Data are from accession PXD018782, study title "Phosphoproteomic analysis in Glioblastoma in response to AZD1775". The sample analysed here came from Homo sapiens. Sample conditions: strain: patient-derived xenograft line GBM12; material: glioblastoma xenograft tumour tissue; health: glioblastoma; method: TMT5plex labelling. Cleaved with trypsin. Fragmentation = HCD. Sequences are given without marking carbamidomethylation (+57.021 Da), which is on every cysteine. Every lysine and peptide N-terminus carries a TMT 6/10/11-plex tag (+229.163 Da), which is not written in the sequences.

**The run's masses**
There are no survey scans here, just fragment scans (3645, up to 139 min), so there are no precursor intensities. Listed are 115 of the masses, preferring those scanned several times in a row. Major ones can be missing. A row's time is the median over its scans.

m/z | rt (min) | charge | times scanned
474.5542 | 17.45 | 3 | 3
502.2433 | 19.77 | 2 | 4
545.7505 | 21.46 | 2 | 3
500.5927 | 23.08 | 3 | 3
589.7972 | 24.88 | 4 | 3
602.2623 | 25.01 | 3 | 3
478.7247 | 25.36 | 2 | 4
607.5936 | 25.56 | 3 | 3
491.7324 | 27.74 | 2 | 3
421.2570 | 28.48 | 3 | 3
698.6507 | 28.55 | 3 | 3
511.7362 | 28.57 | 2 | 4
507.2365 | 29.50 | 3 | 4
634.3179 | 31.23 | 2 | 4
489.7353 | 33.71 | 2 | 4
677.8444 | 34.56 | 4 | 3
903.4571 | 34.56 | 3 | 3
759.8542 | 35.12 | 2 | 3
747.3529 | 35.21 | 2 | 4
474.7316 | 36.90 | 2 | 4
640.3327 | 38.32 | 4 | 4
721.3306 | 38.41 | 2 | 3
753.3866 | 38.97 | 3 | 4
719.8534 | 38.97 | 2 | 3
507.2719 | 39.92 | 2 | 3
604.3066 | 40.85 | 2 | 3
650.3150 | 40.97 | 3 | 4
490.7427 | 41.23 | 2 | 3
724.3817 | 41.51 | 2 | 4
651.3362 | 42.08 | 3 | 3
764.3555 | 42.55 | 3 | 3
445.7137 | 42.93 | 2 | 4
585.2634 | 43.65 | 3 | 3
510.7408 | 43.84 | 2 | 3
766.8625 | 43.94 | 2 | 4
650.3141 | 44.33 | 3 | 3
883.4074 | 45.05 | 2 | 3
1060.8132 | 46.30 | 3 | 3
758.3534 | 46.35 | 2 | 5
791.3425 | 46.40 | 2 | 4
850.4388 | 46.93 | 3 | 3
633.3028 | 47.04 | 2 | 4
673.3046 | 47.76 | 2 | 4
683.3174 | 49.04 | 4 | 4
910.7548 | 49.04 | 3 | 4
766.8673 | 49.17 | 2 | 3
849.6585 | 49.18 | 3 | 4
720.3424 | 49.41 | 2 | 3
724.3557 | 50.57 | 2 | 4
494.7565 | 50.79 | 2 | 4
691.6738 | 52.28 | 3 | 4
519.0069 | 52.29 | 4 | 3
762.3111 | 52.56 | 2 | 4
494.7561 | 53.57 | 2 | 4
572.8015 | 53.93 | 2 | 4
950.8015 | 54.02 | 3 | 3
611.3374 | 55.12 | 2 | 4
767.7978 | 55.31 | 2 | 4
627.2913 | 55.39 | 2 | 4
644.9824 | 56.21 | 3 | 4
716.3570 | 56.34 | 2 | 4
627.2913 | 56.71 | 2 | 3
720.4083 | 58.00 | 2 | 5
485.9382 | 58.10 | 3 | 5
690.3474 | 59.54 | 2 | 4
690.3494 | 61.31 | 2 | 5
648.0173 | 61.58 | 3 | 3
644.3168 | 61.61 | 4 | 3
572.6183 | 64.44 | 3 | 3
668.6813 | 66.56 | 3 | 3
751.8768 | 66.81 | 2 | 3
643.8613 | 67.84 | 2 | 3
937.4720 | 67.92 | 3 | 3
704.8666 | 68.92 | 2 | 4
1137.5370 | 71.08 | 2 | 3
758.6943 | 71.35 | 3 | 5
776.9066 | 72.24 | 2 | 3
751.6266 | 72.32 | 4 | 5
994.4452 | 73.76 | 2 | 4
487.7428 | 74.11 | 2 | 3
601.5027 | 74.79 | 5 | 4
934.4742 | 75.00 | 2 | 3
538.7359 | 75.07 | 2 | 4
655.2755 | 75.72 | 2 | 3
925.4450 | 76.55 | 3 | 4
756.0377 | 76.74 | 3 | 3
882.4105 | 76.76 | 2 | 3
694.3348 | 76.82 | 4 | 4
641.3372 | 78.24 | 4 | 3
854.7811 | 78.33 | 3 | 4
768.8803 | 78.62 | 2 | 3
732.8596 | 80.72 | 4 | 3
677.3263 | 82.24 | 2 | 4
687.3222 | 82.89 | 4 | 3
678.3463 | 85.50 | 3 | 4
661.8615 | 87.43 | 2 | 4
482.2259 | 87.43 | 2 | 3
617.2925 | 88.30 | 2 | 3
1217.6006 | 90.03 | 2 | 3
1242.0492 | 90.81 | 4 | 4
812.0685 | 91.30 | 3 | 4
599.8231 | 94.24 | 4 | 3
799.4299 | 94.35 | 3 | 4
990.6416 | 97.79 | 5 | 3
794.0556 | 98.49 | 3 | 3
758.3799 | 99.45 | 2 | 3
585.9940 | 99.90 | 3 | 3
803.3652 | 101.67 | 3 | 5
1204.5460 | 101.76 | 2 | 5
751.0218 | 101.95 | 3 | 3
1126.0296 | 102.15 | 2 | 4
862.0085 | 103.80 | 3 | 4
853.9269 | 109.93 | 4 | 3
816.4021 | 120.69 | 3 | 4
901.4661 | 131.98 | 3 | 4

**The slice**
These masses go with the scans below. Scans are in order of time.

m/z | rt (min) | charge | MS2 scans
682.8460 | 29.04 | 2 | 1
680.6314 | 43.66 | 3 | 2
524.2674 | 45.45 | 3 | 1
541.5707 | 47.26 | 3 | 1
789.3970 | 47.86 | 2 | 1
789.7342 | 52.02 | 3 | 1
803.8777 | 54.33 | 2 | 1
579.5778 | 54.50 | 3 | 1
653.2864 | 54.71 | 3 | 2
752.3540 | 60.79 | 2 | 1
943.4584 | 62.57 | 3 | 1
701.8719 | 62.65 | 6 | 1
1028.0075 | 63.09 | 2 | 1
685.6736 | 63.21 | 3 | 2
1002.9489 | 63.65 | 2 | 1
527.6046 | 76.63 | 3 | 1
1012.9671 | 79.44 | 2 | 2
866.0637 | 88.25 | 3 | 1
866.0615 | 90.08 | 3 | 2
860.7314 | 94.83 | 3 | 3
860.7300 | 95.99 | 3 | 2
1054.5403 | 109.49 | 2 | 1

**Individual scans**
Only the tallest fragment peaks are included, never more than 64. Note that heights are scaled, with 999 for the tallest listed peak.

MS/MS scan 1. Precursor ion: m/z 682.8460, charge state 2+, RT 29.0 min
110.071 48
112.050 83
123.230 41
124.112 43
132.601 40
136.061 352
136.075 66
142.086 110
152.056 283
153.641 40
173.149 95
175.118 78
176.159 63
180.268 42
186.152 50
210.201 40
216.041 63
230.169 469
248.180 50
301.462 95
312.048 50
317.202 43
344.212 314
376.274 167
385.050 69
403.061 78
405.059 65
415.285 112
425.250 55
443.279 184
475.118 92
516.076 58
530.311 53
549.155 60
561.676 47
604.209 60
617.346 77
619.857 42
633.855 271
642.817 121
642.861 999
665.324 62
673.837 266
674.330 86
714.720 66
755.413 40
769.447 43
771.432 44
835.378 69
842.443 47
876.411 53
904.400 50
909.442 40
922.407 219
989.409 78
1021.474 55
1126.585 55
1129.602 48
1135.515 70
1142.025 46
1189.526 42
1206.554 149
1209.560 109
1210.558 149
Assigned peaks: [(376.274, "y1"), (835.378, "y4"), (922.407, "y5"), (1021.474, "y6"), (344.212, "b1"), (443.279, "b2"), (530.311, "b3"), (617.346, "b4"), (989.409, "b6"), (904.400, "y5-H2O"), (415.285, "a2"), (633.855, "precursor-H3PO4²⁺"), (673.837, "precursor-H2O²⁺"), (674.330, "precursor-NH3²⁺"), (136.075, "immonium Y"), (216.041, "immonium Y(ph)"), (230.169, "whole tag")]
ID: NVSSY[+79.9663]EK [99%]

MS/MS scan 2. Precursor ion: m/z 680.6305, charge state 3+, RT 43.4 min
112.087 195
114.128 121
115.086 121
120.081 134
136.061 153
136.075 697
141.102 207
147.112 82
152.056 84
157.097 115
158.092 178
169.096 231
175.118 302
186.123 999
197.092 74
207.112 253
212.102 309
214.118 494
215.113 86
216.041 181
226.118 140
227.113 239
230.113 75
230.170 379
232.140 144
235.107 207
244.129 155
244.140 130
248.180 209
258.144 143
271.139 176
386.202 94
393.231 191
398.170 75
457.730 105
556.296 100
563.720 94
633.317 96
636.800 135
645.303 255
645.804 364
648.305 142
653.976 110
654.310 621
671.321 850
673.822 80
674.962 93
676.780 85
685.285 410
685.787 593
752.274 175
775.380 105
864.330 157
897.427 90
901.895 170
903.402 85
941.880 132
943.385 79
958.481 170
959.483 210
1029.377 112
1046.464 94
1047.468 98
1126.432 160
Assigned peaks: [(175.118, "y1"), (232.140, "y2"), (752.274, "y6"), (1029.377, "y9"), (1126.432, "y10"), (563.720, "y10²⁺"), (685.285, "y12²⁺"), (393.231, "b1"), (556.296, "b2"), (671.321, "b3"), (457.730, "b5²⁺"), (158.092, "y1-NH3"), (215.113, "y2-NH3"), (897.427, "b5-NH3"), (674.962, "precursor-NH3³⁺"), (212.102, "PGG internal"), (112.087, "immonium R-NH3"), (136.075, "immonium Y"), (216.041, "immonium Y(ph)"), (230.170, "whole tag"), (685.787, "y12²⁺ iso1")]
ID: YYDSRPGGYGY[+79.9663]GYGR [70%]; or YYDSRPGGYGYGY[+79.9663]GR [25%]

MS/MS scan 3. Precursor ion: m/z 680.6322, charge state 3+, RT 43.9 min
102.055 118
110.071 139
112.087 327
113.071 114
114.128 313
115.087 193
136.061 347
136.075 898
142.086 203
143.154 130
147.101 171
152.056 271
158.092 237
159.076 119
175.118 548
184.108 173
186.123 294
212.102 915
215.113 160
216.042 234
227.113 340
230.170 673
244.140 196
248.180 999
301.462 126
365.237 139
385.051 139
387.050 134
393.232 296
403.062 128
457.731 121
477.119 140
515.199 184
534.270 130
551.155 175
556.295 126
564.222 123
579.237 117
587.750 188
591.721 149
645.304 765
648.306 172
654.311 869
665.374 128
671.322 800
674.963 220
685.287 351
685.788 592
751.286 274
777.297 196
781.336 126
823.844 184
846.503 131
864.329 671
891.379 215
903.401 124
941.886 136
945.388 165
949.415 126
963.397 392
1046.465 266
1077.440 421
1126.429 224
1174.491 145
Assigned peaks: [(175.118, "y1"), (515.199, "y9²⁺"), (1126.429, "y10"), (685.287, "y12²⁺"), (393.232, "b1"), (556.295, "b2"), (671.322, "b3"), (457.731, "b5²⁺"), (158.092, "y1-NH3"), (215.113, "y2-NH3"), (365.237, "a1"), (212.102, "PGG internal"), (112.087, "immonium R-NH3"), (136.075, "immonium Y"), (216.042, "immonium Y(ph)"), (230.170, "whole tag")]
ID: YYDSRPGGY[+79.9663]GYGYGR [55%]; or YYDSRPGGYGY[+79.9663]GYGR [25%]; or YYDSRPGGYGYGY[+79.9663]GR [5%]

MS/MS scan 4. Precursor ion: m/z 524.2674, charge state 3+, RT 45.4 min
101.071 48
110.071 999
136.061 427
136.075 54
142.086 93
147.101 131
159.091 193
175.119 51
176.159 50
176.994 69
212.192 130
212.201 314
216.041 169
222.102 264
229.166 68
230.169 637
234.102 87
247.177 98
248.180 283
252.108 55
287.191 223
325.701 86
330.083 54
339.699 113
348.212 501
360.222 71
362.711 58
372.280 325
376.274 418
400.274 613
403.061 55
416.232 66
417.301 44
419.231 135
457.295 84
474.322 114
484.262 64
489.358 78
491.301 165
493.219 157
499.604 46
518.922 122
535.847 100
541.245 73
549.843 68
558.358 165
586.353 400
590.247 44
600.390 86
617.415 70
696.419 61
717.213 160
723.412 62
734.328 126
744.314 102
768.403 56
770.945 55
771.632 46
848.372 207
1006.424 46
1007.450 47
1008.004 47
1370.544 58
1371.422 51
Assigned peaks: [(376.274, "y1"), (491.301, "y2"), (734.328, "y3"), (848.372, "y4"), (493.219, "y5²⁺"), (287.191, "b1"), (400.274, "b2"), (586.353, "b3"), (723.412, "b4"), (419.231, "b5²⁺"), (372.280, "a2"), (558.358, "a3"), (252.108, "HN internal"), (110.071, "immonium H"), (136.075, "immonium Y"), (159.091, "immonium W"), (216.041, "immonium Y(ph)"), (230.169, "whole tag")]
ID: GIWHNY[+79.9663]DK [99%]

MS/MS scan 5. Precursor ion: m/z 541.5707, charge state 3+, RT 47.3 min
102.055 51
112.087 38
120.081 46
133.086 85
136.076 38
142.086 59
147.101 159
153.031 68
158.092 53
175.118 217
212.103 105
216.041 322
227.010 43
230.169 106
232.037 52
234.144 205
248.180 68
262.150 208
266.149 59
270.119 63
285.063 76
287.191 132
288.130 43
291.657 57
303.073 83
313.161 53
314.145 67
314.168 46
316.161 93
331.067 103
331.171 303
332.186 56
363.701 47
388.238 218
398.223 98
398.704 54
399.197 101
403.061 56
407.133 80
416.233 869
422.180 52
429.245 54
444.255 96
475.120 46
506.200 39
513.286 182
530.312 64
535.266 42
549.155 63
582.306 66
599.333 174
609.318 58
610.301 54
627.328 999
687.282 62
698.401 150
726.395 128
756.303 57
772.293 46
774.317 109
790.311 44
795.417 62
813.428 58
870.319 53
Assigned peaks: no assignments
ID: no confident match

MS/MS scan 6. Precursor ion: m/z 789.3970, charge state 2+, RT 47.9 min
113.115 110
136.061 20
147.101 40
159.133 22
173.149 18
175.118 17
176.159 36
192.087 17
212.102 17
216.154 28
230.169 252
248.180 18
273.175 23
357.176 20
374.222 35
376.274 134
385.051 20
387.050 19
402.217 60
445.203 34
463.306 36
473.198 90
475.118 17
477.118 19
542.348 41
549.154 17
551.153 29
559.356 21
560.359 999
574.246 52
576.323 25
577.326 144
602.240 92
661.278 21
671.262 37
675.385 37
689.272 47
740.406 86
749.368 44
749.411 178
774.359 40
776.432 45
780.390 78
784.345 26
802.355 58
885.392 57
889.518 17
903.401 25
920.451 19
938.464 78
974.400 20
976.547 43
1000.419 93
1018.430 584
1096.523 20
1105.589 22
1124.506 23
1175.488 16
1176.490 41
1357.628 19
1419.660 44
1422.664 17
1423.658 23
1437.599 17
Assigned peaks: [(376.274, "y1"), (463.306, "y2"), (560.359, "y3"), (675.385, "y4"), (776.432, "y5"), (889.518, "y6"), (976.547, "y7"), (1105.589, "y8"), (473.198, "b1"), (602.240, "b2"), (689.272, "b3"), (802.355, "b4"), (903.401, "b5"), (1018.430, "b6"), (542.348, "y3-H2O"), (671.262, "b3-H2O"), (784.345, "b4-H2O"), (885.392, "b5-H2O"), (1000.419, "b6-H2O"), (445.203, "a1"), (574.246, "a2"), (661.278, "a3"), (774.359, "a4"), (740.406, "precursor-H3PO4²⁺"), (780.390, "precursor-H2O²⁺"), (230.169, "whole tag")]
ID: Y[+79.9663]ESLTDPSK [99%]

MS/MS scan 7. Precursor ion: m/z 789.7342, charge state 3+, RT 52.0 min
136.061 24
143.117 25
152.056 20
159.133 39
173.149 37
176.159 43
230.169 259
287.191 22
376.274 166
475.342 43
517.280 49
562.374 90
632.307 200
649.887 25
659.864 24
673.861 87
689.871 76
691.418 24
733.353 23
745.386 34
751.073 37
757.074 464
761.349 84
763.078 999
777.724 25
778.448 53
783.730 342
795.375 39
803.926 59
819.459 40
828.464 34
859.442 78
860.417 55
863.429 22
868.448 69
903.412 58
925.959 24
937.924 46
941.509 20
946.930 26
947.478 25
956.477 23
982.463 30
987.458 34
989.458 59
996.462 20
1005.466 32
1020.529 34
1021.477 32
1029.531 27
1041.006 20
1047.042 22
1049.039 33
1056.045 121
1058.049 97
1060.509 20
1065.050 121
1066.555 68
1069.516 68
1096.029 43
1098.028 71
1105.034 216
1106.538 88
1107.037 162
Assigned peaks: [(376.274, "y1"), (475.342, "y2"), (562.374, "y3"), (691.418, "y4"), (778.448, "y5"), (1021.477, "y6"), (689.871, "y7²⁺"), (803.926, "y9²⁺"), (868.448, "y10²⁺"), (925.959, "y11²⁺"), (1041.006, "y13²⁺"), (287.191, "b1"), (517.280, "b3"), (632.307, "b4"), (761.349, "b5"), (860.417, "b6"), (989.458, "b7"), (673.861, "b8²⁺"), (795.375, "b9²⁺"), (903.412, "b11²⁺"), (946.930, "b12²⁺"), (996.462, "b13²⁺"), (745.386, "y8-H2O²⁺"), (859.442, "y10-H2O²⁺"), (937.924, "b12-H2O²⁺"), (987.458, "b13-H2O²⁺"), (733.353, "a5"), (757.074, "precursor-H3PO4³⁺"), (783.730, "precursor-H2O³⁺"), (230.169, "whole tag")]
ID: GTEDEVEKY[+79.9663]SESVK [99%]

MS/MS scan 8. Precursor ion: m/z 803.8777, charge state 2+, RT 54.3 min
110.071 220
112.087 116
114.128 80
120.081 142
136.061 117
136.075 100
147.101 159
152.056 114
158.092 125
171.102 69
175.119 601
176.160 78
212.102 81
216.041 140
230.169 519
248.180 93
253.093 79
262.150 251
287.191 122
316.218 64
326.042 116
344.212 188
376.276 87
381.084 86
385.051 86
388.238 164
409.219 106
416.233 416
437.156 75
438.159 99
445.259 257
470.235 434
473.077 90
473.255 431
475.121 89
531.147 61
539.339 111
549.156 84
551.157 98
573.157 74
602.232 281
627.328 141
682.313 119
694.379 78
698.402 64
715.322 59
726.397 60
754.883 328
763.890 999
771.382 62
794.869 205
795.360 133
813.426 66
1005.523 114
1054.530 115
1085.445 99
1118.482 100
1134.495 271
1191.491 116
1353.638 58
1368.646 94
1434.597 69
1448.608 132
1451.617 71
Assigned peaks: [(175.119, "y1"), (409.219, "y3"), (1134.495, "y9"), (344.212, "b1"), (473.255, "b2"), (771.382, "b5"), (1085.445, "b7"), (158.092, "y1-NH3"), (316.218, "a1"), (445.259, "a2"), (754.883, "precursor-H3PO4²⁺"), (794.869, "precursor-H2O²⁺"), (795.360, "precursor-NH3²⁺"), (112.087, "immonium R-NH3"), (120.081, "immonium F"), (136.075, "immonium Y"), (216.041, "immonium Y(ph)"), (230.169, "whole tag")]
ID: NEPNSY[+79.9663]AISFR [99%]

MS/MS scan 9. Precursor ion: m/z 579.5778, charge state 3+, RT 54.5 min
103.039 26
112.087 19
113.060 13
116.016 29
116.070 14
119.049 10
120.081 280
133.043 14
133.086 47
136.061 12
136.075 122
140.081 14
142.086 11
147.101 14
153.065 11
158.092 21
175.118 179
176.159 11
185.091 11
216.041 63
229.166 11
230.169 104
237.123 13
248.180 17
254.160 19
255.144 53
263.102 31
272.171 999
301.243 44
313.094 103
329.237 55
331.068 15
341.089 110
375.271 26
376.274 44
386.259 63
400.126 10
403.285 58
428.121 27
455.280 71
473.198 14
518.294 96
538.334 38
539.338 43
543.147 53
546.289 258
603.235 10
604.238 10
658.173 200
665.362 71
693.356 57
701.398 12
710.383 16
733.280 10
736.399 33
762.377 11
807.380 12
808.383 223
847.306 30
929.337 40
Assigned peaks: [(175.118, "y1"), (272.171, "y2"), (929.337, "y7"), (329.237, "b1"), (386.259, "b2"), (546.289, "b3"), (693.356, "b4"), (808.383, "b5"), (158.092, "y1-NH3"), (254.160, "y2-H2O"), (255.144, "y2-NH3"), (301.243, "a1"), (518.294, "a3"), (665.362, "a4"), (263.102, "FD internal"), (313.094, "PY[+79.9663]-CO internal"), (331.068, "Y[+79.9663]S internal"), (341.089, "PY[+79.9663] internal"), (428.121, "PY[+79.9663]S internal"), (543.147, "DPY[+79.9663]S internal"), (658.173, "PY[+79.9663]SDD internal"), (112.087, "immonium R-NH3"), (120.081, "immonium F"), (133.043, "immonium C(cam)"), (136.075, "immonium Y"), (216.041, "immonium Y(ph)"), (230.169, "whole tag")]
ID: VGCFDPY[+79.9663]SDDPR [95%]

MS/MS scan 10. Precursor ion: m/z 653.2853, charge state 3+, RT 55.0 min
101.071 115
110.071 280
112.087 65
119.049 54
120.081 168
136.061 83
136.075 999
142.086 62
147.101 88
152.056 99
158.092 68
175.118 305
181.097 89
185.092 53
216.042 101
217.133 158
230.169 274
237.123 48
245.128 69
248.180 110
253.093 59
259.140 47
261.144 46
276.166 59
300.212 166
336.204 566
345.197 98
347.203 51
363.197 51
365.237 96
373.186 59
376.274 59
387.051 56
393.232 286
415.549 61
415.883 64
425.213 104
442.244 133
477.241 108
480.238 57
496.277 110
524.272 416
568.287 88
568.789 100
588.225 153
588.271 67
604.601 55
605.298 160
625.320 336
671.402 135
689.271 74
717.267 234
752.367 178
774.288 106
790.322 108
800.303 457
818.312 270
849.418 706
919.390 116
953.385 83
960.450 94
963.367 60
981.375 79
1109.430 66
Assigned peaks: [(175.118, "y1"), (276.166, "y2"), (363.197, "y3"), (477.241, "y4"), (605.298, "y5"), (752.367, "y6"), (849.418, "y7"), (425.213, "y7²⁺"), (345.197, "b1"), (588.225, "b2"), (717.267, "b3"), (818.312, "b4"), (981.375, "b5"), (1109.430, "b6"), (158.092, "y1-NH3"), (259.140, "y2-NH3"), (588.271, "y5-NH3"), (960.450, "y8-NH3"), (480.238, "y8-H2O²⁺"), (800.303, "b4-H2O"), (963.367, "b5-H2O"), (689.271, "a3"), (790.322, "a4"), (953.385, "a5"), (217.133, "PF-CO internal"), (245.128, "PF internal"), (373.186, "QPF internal"), (101.071, "immonium Q"), (112.087, "immonium R-NH3"), (120.081, "immonium F"), (136.075, "immonium Y"), (216.042, "immonium Y(ph)"), (230.169, "whole tag")]
ID: DY[+79.9663]ETYQPFQNSTR [99%]

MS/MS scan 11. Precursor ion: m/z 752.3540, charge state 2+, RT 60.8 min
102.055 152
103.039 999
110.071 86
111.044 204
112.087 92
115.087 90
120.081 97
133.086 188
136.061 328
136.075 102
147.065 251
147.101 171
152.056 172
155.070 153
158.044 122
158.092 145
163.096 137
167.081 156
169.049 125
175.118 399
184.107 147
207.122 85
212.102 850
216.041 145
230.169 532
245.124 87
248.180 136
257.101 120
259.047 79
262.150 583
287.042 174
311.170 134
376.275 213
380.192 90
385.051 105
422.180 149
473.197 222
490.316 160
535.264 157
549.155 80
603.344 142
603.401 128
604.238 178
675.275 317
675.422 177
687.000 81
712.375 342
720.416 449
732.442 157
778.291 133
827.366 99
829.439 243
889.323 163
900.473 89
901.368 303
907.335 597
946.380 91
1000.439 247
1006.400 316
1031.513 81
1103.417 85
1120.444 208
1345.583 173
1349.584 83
Assigned peaks: [(175.118, "y1"), (262.150, "y2"), (603.344, "y5"), (829.439, "y7"), (900.473, "y8"), (1031.513, "y9"), (473.197, "b1"), (604.238, "b2"), (675.275, "b3"), (901.368, "b5"), (1000.439, "b6"), (158.092, "y1-NH3"), (245.124, "y2-NH3"), (102.055, "immonium E"), (112.087, "immonium R-NH3"), (136.075, "immonium Y"), (216.041, "immonium Y(ph)"), (230.169, "whole tag")]
ID: Y[+79.9663]MAPEVLESR [90%]

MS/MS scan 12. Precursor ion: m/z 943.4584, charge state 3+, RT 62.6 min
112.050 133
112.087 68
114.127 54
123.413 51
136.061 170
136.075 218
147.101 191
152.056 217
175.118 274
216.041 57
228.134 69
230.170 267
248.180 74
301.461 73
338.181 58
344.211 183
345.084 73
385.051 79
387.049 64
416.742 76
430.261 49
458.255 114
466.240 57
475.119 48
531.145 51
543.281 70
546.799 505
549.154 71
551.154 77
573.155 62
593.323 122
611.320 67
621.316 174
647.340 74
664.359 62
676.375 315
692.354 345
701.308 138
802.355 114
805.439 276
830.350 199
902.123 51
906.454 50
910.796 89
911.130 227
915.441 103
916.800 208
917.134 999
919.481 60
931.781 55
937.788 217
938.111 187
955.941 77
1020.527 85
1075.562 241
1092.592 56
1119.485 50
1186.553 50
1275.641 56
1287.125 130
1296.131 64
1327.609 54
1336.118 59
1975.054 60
Assigned peaks: [(175.118, "y1"), (338.181, "y2"), (466.240, "y3"), (676.375, "y5"), (416.742, "y6²⁺"), (1092.592, "y8"), (546.799, "y8²⁺"), (611.320, "y9²⁺"), (344.211, "b1"), (458.255, "b2"), (621.316, "b3"), (692.354, "b4"), (805.439, "b5"), (919.481, "b6"), (1020.527, "b7"), (1075.562, "y8-NH3"), (906.454, "y15-H3PO4²⁺"), (1275.641, "b10-H3PO4"), (430.261, "a2"), (593.323, "a3"), (664.359, "a4"), (910.796, "precursor-H3PO4³⁺"), (937.788, "precursor-NH3³⁺"), (228.134, "LN internal"), (112.087, "immonium R-NH3"), (136.075, "immonium Y"), (230.170, "whole tag"), (911.130, "precursor-H3PO4³⁺ iso1")]
ID: NNYALNTT[+79.9663]ATYAEPYRPIQYR [35%]; or NNYALNTTAT[+79.9663]YAEPYRPIQYR [30%]; or NNYALNTTATY[+79.9663]AEPYRPIQYR [30%]

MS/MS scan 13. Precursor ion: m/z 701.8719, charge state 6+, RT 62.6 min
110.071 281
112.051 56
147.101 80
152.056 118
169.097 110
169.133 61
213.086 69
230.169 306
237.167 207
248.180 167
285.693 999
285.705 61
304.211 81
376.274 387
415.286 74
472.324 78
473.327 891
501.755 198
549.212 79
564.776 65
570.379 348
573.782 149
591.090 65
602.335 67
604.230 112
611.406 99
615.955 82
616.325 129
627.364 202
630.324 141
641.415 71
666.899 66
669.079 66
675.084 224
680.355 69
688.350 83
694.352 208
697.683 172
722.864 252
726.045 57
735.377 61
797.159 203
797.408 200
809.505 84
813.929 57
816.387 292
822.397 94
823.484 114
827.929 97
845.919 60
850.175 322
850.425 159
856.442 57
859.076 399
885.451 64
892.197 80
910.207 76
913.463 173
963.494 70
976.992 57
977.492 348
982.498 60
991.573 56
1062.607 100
Assigned peaks: [(376.274, "y1"), (473.327, "y2"), (237.167, "y2²⁺"), (570.379, "y3"), (285.693, "y3²⁺"), (641.415, "y4"), (809.505, "y6"), (602.335, "b4"), (501.755, "b7²⁺"), (573.782, "b9²⁺"), (630.324, "b10²⁺"), (694.352, "b11²⁺"), (722.864, "b12²⁺"), (827.929, "b14²⁺"), (856.442, "b15²⁺"), (913.463, "b16²⁺"), (977.492, "b17²⁺"), (697.683, "b18³⁺"), (735.377, "b19³⁺"), (816.387, "b20³⁺"), (859.076, "b21³⁺"), (564.776, "b9-H2O²⁺"), (169.097, "PA internal"), (213.086, "PD internal"), (415.286, "GK internal"), (611.406, "PVGK internal"), (627.364, "GKPD internal"), (823.484, "PVGKPD internal"), (110.071, "immonium H"), (230.169, "whole tag")]
ID: GSIDREDGSLQGPIGNQHIY[+79.9663]QPVGKPDPAAPPK [99%]

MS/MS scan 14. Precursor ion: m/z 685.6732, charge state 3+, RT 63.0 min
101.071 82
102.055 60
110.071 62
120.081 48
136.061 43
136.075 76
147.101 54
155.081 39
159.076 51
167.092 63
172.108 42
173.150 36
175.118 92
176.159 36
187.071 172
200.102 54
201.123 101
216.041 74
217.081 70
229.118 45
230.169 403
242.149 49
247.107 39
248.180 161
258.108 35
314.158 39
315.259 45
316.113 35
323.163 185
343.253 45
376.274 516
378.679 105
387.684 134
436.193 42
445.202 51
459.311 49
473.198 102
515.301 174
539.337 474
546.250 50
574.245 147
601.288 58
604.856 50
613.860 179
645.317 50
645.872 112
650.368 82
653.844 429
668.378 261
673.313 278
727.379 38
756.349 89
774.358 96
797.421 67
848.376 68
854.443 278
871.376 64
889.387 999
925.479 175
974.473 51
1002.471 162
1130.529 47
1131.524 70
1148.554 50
Assigned peaks: [(376.274, "y1"), (539.337, "y2"), (668.378, "y3"), (797.421, "y4"), (854.443, "y5"), (925.479, "y6"), (473.198, "b1"), (574.245, "b2"), (673.313, "b3"), (774.358, "b4"), (889.387, "b5"), (1002.471, "b6"), (1130.529, "b7"), (650.368, "y3-H2O"), (756.349, "b4-H2O"), (871.376, "b5-H2O"), (445.202, "a1"), (546.250, "a2"), (645.317, "a3"), (974.473, "a6"), (159.076, "GE-CO internal"), (172.108, "QA-CO internal"), (187.071, "GE internal"), (200.102, "QA internal"), (201.123, "TV internal"), (217.081, "TD internal"), (229.118, "DL internal"), (242.149, "LQ internal"), (258.108, "AGE internal"), (316.113, "GEE internal"), (101.071, "immonium Q"), (102.055, "immonium E"), (136.075, "immonium Y"), (216.041, "immonium Y(ph)"), (230.169, "whole tag")]
ID: Y[+79.9663]TVTDLQAGEEYK [99%]

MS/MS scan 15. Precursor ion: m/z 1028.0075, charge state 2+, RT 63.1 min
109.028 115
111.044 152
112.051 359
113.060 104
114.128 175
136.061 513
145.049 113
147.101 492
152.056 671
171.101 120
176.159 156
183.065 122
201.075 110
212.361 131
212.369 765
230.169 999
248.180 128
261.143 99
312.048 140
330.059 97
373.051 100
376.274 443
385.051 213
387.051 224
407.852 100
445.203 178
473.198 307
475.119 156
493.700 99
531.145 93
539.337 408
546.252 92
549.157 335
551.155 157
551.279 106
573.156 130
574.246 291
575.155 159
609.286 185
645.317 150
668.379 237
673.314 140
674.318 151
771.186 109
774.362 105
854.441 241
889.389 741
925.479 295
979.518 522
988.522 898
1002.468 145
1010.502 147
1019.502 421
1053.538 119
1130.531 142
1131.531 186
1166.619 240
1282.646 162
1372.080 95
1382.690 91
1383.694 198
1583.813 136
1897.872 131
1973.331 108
The same neutral mass as scan 14, at another charge and at about the same time. Shared peaks include that scan's b5, b6, b7, y1, y2, y3, y5 and y6.
Assigned peaks: [(376.274, "y1"), (539.337, "y2"), (668.379, "y3"), (854.441, "y5"), (925.479, "y6"), (1053.538, "y7"), (1166.619, "y8"), (1382.690, "y10"), (473.198, "b1"), (574.246, "b2"), (673.314, "b3"), (774.362, "b4"), (889.389, "b5"), (1002.468, "b6"), (1130.531, "b7"), (445.203, "a1"), (546.252, "a2"), (645.317, "a3"), (230.169, "whole tag"), (1131.531, "b7 iso1")]
ID: Y[+79.9663]TVTDLQAGEEYK [99%]

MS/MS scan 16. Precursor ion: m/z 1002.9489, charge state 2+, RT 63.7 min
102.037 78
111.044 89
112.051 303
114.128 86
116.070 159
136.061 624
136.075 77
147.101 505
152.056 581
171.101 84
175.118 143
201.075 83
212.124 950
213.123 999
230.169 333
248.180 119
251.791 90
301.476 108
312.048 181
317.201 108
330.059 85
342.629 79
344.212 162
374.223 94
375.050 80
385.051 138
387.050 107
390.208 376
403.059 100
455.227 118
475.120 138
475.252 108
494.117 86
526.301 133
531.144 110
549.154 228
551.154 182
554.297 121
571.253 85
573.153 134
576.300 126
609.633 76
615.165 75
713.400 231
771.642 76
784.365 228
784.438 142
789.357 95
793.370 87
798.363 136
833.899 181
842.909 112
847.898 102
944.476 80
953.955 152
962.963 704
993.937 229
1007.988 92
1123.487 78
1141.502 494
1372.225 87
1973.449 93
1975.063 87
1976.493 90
Assigned peaks: [(116.070, "y1"), (213.123, "y2"), (344.212, "b1"), (475.252, "b2"), (576.300, "b3"), (1141.502, "b7-H3PO4"), (571.253, "b7-H3PO4²⁺"), (798.363, "b11-H3PO4²⁺"), (847.898, "b12-H3PO4²⁺"), (953.955, "precursor-H3PO4²⁺"), (993.937, "precursor-H2O²⁺"), (455.227, "PPPY internal"), (554.297, "PPPYV internal"), (136.075, "immonium Y"), (230.169, "whole tag")]
ID: NMTPY[+79.9663]RS[+79.9663]PPPYVPP [98%]

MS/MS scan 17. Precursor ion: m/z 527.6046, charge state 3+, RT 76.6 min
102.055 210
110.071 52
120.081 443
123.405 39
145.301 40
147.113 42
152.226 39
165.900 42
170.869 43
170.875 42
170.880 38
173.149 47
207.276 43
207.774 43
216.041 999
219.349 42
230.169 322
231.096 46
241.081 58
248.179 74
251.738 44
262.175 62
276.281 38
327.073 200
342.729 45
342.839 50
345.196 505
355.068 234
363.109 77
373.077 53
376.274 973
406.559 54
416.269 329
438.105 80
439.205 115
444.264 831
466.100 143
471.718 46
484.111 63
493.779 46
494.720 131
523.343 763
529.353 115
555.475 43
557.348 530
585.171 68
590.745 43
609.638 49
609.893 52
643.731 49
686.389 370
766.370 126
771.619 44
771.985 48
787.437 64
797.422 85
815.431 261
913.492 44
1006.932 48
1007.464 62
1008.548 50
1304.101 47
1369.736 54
Assigned peaks: [(376.274, "y1"), (523.343, "y2"), (262.175, "y2²⁺"), (766.370, "y3"), (345.196, "b1"), (444.264, "b2"), (557.348, "b3"), (686.389, "b4"), (815.431, "b5"), (439.205, "y4-H2O²⁺"), (797.422, "b5-H2O"), (416.269, "a2"), (529.353, "a3"), (787.437, "a5"), (355.068, "EY[+79.9663]-H2O internal"), (373.077, "EY[+79.9663] internal"), (102.055, "immonium E"), (120.081, "immonium F"), (216.041, "immonium Y(ph)"), (230.169, "whole tag")]
ID: DVIEEY[+79.9663]FK [99%]

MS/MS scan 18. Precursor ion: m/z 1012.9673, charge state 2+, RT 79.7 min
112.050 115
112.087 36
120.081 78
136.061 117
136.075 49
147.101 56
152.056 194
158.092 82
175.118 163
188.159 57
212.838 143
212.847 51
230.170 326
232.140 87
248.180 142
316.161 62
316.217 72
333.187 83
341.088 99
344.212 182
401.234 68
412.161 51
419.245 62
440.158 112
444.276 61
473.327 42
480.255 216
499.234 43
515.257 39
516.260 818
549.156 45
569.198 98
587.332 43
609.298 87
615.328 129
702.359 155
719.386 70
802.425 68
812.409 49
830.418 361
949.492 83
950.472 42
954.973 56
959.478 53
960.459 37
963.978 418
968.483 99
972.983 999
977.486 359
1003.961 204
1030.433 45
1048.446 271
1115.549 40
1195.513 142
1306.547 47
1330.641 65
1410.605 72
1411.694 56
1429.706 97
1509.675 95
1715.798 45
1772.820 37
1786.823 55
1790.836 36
Assigned peaks: [(175.118, "y1"), (232.140, "y2"), (333.187, "y3"), (480.255, "y4"), (609.298, "y5"), (1048.446, "y8"), (1195.513, "y9"), (1410.605, "y11"), (1509.675, "y12"), (344.212, "b1"), (401.234, "b2"), (516.260, "b3"), (615.328, "b4"), (702.359, "b5"), (830.418, "b6"), (977.486, "b7"), (158.092, "y1-NH3"), (316.161, "y3-NH3"), (1030.433, "y8-H2O"), (1306.547, "y10-NH3"), (499.234, "b3-NH3"), (812.409, "b6-H2O"), (959.478, "b7-H2O"), (960.459, "b7-NH3"), (316.217, "a1"), (587.332, "a4"), (802.425, "a6"), (949.492, "a7"), (963.978, "precursor-H3PO4²⁺"), (1003.961, "precursor-H2O²⁺"), (341.088, "PY[+79.9663] internal"), (440.158, "PY[+79.9663]V internal"), (569.198, "PY[+79.9663]VE internal"), (112.087, "immonium R-NH3"), (120.081, "immonium F"), (136.075, "immonium Y"), (230.170, "whole tag")]
ID: NGDVSQFPY[+79.9663]VEFTGR [99%]

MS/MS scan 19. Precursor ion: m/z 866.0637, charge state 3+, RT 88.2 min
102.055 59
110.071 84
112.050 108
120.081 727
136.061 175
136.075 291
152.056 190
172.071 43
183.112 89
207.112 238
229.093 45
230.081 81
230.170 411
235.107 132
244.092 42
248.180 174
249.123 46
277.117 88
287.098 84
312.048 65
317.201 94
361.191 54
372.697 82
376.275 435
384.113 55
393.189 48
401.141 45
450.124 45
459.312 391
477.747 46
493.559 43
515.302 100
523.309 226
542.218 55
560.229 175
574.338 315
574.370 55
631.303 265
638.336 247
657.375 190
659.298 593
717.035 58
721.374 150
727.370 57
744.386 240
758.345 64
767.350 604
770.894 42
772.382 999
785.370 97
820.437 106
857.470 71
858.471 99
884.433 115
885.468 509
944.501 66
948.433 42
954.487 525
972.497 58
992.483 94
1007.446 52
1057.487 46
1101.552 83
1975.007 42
Assigned peaks: [(376.275, "y1"), (523.309, "y2"), (638.336, "y3"), (785.370, "y4"), (393.189, "y4²⁺"), (948.433, "y5"), (317.201, "b1"), (560.229, "b2"), (659.298, "b3"), (772.382, "b4"), (885.468, "b5"), (972.497, "b6"), (459.312, "y2-CH4SO"), (574.338, "y3-CH4SO"), (721.374, "y4-CH4SO"), (361.191, "y4-CH4SO²⁺"), (884.433, "y5-CH4SO"), (542.218, "b2-H2O"), (954.487, "b6-H2O"), (1101.552, "b7-H2O"), (631.303, "a3"), (744.386, "a4"), (857.470, "a5"), (944.501, "a6"), (172.071, "NG internal"), (207.112, "SF-CO internal"), (229.093, "NN internal"), (235.107, "SF internal"), (244.092, "EN internal"), (249.123, "FE-CO internal"), (277.117, "FE internal"), (287.098, "NGD internal"), (401.141, "NNGD internal"), (102.055, "immonium E"), (120.081, "immonium F"), (136.075, "immonium Y"), (230.170, "whole tag")]
ID: SY[+79.9663]VILSFENNGDYM[+15.9949]DM[+15.9949]K [99%]

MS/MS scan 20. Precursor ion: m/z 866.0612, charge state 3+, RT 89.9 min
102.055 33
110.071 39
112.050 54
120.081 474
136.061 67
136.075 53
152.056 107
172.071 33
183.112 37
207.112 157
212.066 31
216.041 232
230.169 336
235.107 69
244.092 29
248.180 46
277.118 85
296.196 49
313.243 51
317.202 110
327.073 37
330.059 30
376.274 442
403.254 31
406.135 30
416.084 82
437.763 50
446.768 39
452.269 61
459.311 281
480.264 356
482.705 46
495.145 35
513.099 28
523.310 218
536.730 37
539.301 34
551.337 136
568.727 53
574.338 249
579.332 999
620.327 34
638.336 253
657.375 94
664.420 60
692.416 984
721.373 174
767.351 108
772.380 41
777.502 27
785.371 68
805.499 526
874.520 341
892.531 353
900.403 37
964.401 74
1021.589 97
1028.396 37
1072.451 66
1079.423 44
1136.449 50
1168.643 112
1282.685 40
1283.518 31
Same precursor as scan 19, but 2 min later. A modification may sit on another residue here, which would move the fragments between the two sites. The peaks in common include that scan's b1, y1, y2, y3 and y4.
Assigned peaks: [(376.274, "y1"), (523.310, "y2"), (638.336, "y3"), (785.371, "y4"), (1028.396, "y5"), (317.202, "b1"), (480.264, "b2"), (579.332, "b3"), (692.416, "b4"), (805.499, "b5"), (892.531, "b6"), (1168.643, "b8"), (1282.685, "b9"), (459.311, "y2-CH4SO"), (574.338, "y3-CH4SO"), (620.327, "y3-H2O"), (721.373, "y4-CH4SO"), (964.401, "y5-CH4SO"), (1079.423, "y6-CH4SO"), (1136.449, "y7-CH4SO"), (874.520, "b6-H2O"), (1021.589, "b7-H2O"), (452.269, "a2"), (551.337, "a3"), (664.420, "a4"), (777.502, "a5"), (172.071, "NG internal"), (207.112, "SF-CO internal"), (235.107, "SF internal"), (244.092, "EN internal"), (277.118, "FE internal"), (416.084, "GDY[+79.9663] internal"), (102.055, "immonium E"), (120.081, "immonium F"), (136.075, "immonium Y"), (216.041, "immonium Y(ph)"), (230.169, "whole tag")]
ID: SYVILSFENNGDY[+79.9663]M[+15.9949]DM[+15.9949]K [99%]

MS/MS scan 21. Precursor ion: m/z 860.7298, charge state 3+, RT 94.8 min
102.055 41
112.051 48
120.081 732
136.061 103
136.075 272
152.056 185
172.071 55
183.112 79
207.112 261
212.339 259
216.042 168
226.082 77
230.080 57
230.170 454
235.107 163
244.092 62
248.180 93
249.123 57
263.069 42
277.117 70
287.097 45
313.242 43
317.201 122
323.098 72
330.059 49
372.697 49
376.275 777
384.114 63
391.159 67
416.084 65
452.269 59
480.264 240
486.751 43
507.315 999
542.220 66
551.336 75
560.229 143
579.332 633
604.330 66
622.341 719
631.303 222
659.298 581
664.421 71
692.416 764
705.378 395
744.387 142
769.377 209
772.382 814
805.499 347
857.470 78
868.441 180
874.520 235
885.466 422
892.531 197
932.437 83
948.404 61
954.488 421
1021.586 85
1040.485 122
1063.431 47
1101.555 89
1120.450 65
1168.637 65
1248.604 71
Relative to scan 20, the neutral mass is about 15.99 Da lighter. Recurring here: scan 20's b1 and y1. Shifted by that mass: scan 20's y2 to 507.315, y3 to 622.341, y4 to 769.377.
Assigned peaks: [(376.275, "y1"), (507.315, "y2"), (622.341, "y3"), (769.377, "y4"), (932.437, "y5"), (317.201, "b1"), (560.229, "b2"), (659.298, "b3"), (772.382, "b4"), (885.466, "b5"), (1248.604, "b8"), (604.330, "y3-H2O"), (705.378, "y4-CH4SO"), (868.441, "y5-CH4SO"), (1040.485, "y7-CH4SO"), (542.220, "b2-H2O"), (954.488, "b6-H2O"), (1101.555, "b7-H2O"), (631.303, "a3"), (744.387, "a4"), (857.470, "a5"), (172.071, "NG internal"), (207.112, "SF-CO internal"), (226.082, "EN-H2O internal"), (235.107, "SF internal"), (244.092, "EN internal"), (249.123, "FE-CO internal"), (263.069, "M[+15.9949]D internal"), (277.117, "FE internal"), (287.097, "NGD internal"), (391.159, "FEN internal"), (102.055, "immonium E"), (120.081, "immonium F"), (136.075, "immonium Y"), (216.042, "immonium Y(ph)"), (230.170, "whole tag")]
ID: SY[+79.9663]VILSFENNGDYM[+15.9949]DMK [60%]; or SYVILSFENNGDY[+79.9663]M[+15.9949]DMK [25%]; or SYVILS[+79.9663]FENNGDYM[+15.9949]DMK [10%]

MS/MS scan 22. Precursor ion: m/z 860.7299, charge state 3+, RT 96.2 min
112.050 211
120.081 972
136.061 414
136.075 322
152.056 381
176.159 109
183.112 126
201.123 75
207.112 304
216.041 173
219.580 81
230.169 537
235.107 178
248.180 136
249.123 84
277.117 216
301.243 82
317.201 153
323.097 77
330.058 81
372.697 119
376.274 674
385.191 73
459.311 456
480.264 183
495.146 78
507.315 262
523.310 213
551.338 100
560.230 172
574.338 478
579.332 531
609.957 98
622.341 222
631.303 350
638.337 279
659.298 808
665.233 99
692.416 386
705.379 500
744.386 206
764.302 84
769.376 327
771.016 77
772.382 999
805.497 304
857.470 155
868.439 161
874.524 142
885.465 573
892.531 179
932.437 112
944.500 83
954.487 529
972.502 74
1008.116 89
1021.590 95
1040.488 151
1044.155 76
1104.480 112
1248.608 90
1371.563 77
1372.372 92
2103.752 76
Against scan 20, the neutral mass is about 15.99 Da lighter. The peaks in common include that scan's b1 and y1. Moved by the same mass: scan 20's y2 to 507.315, y3 to 622.341, y4 to 769.376.
Assigned peaks: [(376.274, "y1"), (507.315, "y2"), (622.341, "y3"), (769.376, "y4"), (385.191, "y4²⁺"), (932.437, "y5"), (1104.480, "y7"), (317.201, "b1"), (560.230, "b2"), (659.298, "b3"), (772.382, "b4"), (885.465, "b5"), (972.502, "b6"), (1248.608, "b8"), (705.379, "y4-CH4SO"), (868.439, "y5-CH4SO"), (1040.488, "y7-CH4SO"), (954.487, "b6-H2O"), (631.303, "a3"), (744.386, "a4"), (857.470, "a5"), (944.500, "a6"), (183.112, "LS-H2O internal"), (201.123, "LS internal"), (207.112, "SF-CO internal"), (235.107, "SF internal"), (249.123, "FE-CO internal"), (277.117, "FE internal"), (120.081, "immonium F"), (136.075, "immonium Y"), (216.041, "immonium Y(ph)"), (230.169, "whole tag")]
ID: SY[+79.9663]VILSFENNGDYM[+15.9949]DMK [55%]; or SY[+79.9663]VILSFENNGDYMDM[+15.9949]K [35%]

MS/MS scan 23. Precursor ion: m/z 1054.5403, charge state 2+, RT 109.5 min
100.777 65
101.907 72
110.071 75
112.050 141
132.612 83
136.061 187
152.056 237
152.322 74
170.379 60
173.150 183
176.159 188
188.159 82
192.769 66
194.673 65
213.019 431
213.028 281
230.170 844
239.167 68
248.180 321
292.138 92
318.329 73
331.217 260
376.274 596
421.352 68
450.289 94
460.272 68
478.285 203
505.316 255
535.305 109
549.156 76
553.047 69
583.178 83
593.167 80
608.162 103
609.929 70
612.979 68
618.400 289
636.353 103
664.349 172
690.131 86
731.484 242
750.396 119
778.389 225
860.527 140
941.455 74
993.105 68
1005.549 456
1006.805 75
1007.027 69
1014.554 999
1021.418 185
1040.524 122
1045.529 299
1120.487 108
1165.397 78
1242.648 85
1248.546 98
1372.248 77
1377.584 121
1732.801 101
Assigned peaks: [(376.274, "y1"), (505.316, "y2"), (618.400, "y3"), (731.484, "y4"), (860.527, "y5"), (331.217, "b1"), (478.285, "b2"), (535.305, "b3"), (664.349, "b4"), (778.389, "b5"), (1021.418, "b6"), (1120.487, "b7"), (1248.546, "b8"), (1377.584, "b9"), (1732.801, "b12"), (460.272, "b2-H2O"), (450.289, "a2"), (636.353, "a4"), (750.396, "a5"), (1005.549, "precursor-H3PO4²⁺"), (1045.529, "precursor-H2O²⁺"), (230.170, "whole tag")]
ID: TFGENY[+79.9663]VQELLEK [99%]

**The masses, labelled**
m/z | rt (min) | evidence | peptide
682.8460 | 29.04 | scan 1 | NVSSY[+79.9663]EK
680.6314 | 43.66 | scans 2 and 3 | YYDSRPGGYGY[+79.9663]GYGR (site uncertain)
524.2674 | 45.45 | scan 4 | GIWHNY[+79.9663]DK
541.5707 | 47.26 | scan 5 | unknown
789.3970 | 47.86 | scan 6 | Y[+79.9663]ESLTDPSK
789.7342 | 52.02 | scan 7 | GTEDEVEKY[+79.9663]SESVK
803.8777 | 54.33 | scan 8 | NEPNSY[+79.9663]AISFR
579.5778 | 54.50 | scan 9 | VGCFDPY[+79.9663]SDDPR
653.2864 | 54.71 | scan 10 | DY[+79.9663]ETYQPFQNSTR
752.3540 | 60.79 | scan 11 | Y[+79.9663]MAPEVLESR
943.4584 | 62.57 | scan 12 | NNYALNTT[+79.9663]ATYAEPYRPIQYR (site uncertain)
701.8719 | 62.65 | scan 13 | GSIDREDGSLQGPIGNQHIY[+79.9663]QPVGKPDPAAPPK
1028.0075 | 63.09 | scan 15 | Y[+79.9663]TVTDLQAGEEYK
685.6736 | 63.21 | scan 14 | Y[+79.9663]TVTDLQAGEEYK
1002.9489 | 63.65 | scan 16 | NMTPY[+79.9663]RS[+79.9663]PPPYVPP
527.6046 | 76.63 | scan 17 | DVIEEY[+79.9663]FK
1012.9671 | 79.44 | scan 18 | NGDVSQFPY[+79.9663]VEFTGR
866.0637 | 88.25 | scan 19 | SY[+79.9663]VILSFENNGDYM[+15.9949]DM[+15.9949]K
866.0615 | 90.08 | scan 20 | SYVILSFENNGDY[+79.9663]M[+15.9949]DM[+15.9949]K
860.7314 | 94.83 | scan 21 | SY[+79.9663]VILSFENNGDYM[+15.9949]DMK (site uncertain)
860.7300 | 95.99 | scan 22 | SY[+79.9663]VILSFENNGDYM[+15.9949]DMK (site uncertain)
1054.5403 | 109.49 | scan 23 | TFGENY[+79.9663]VQELLEK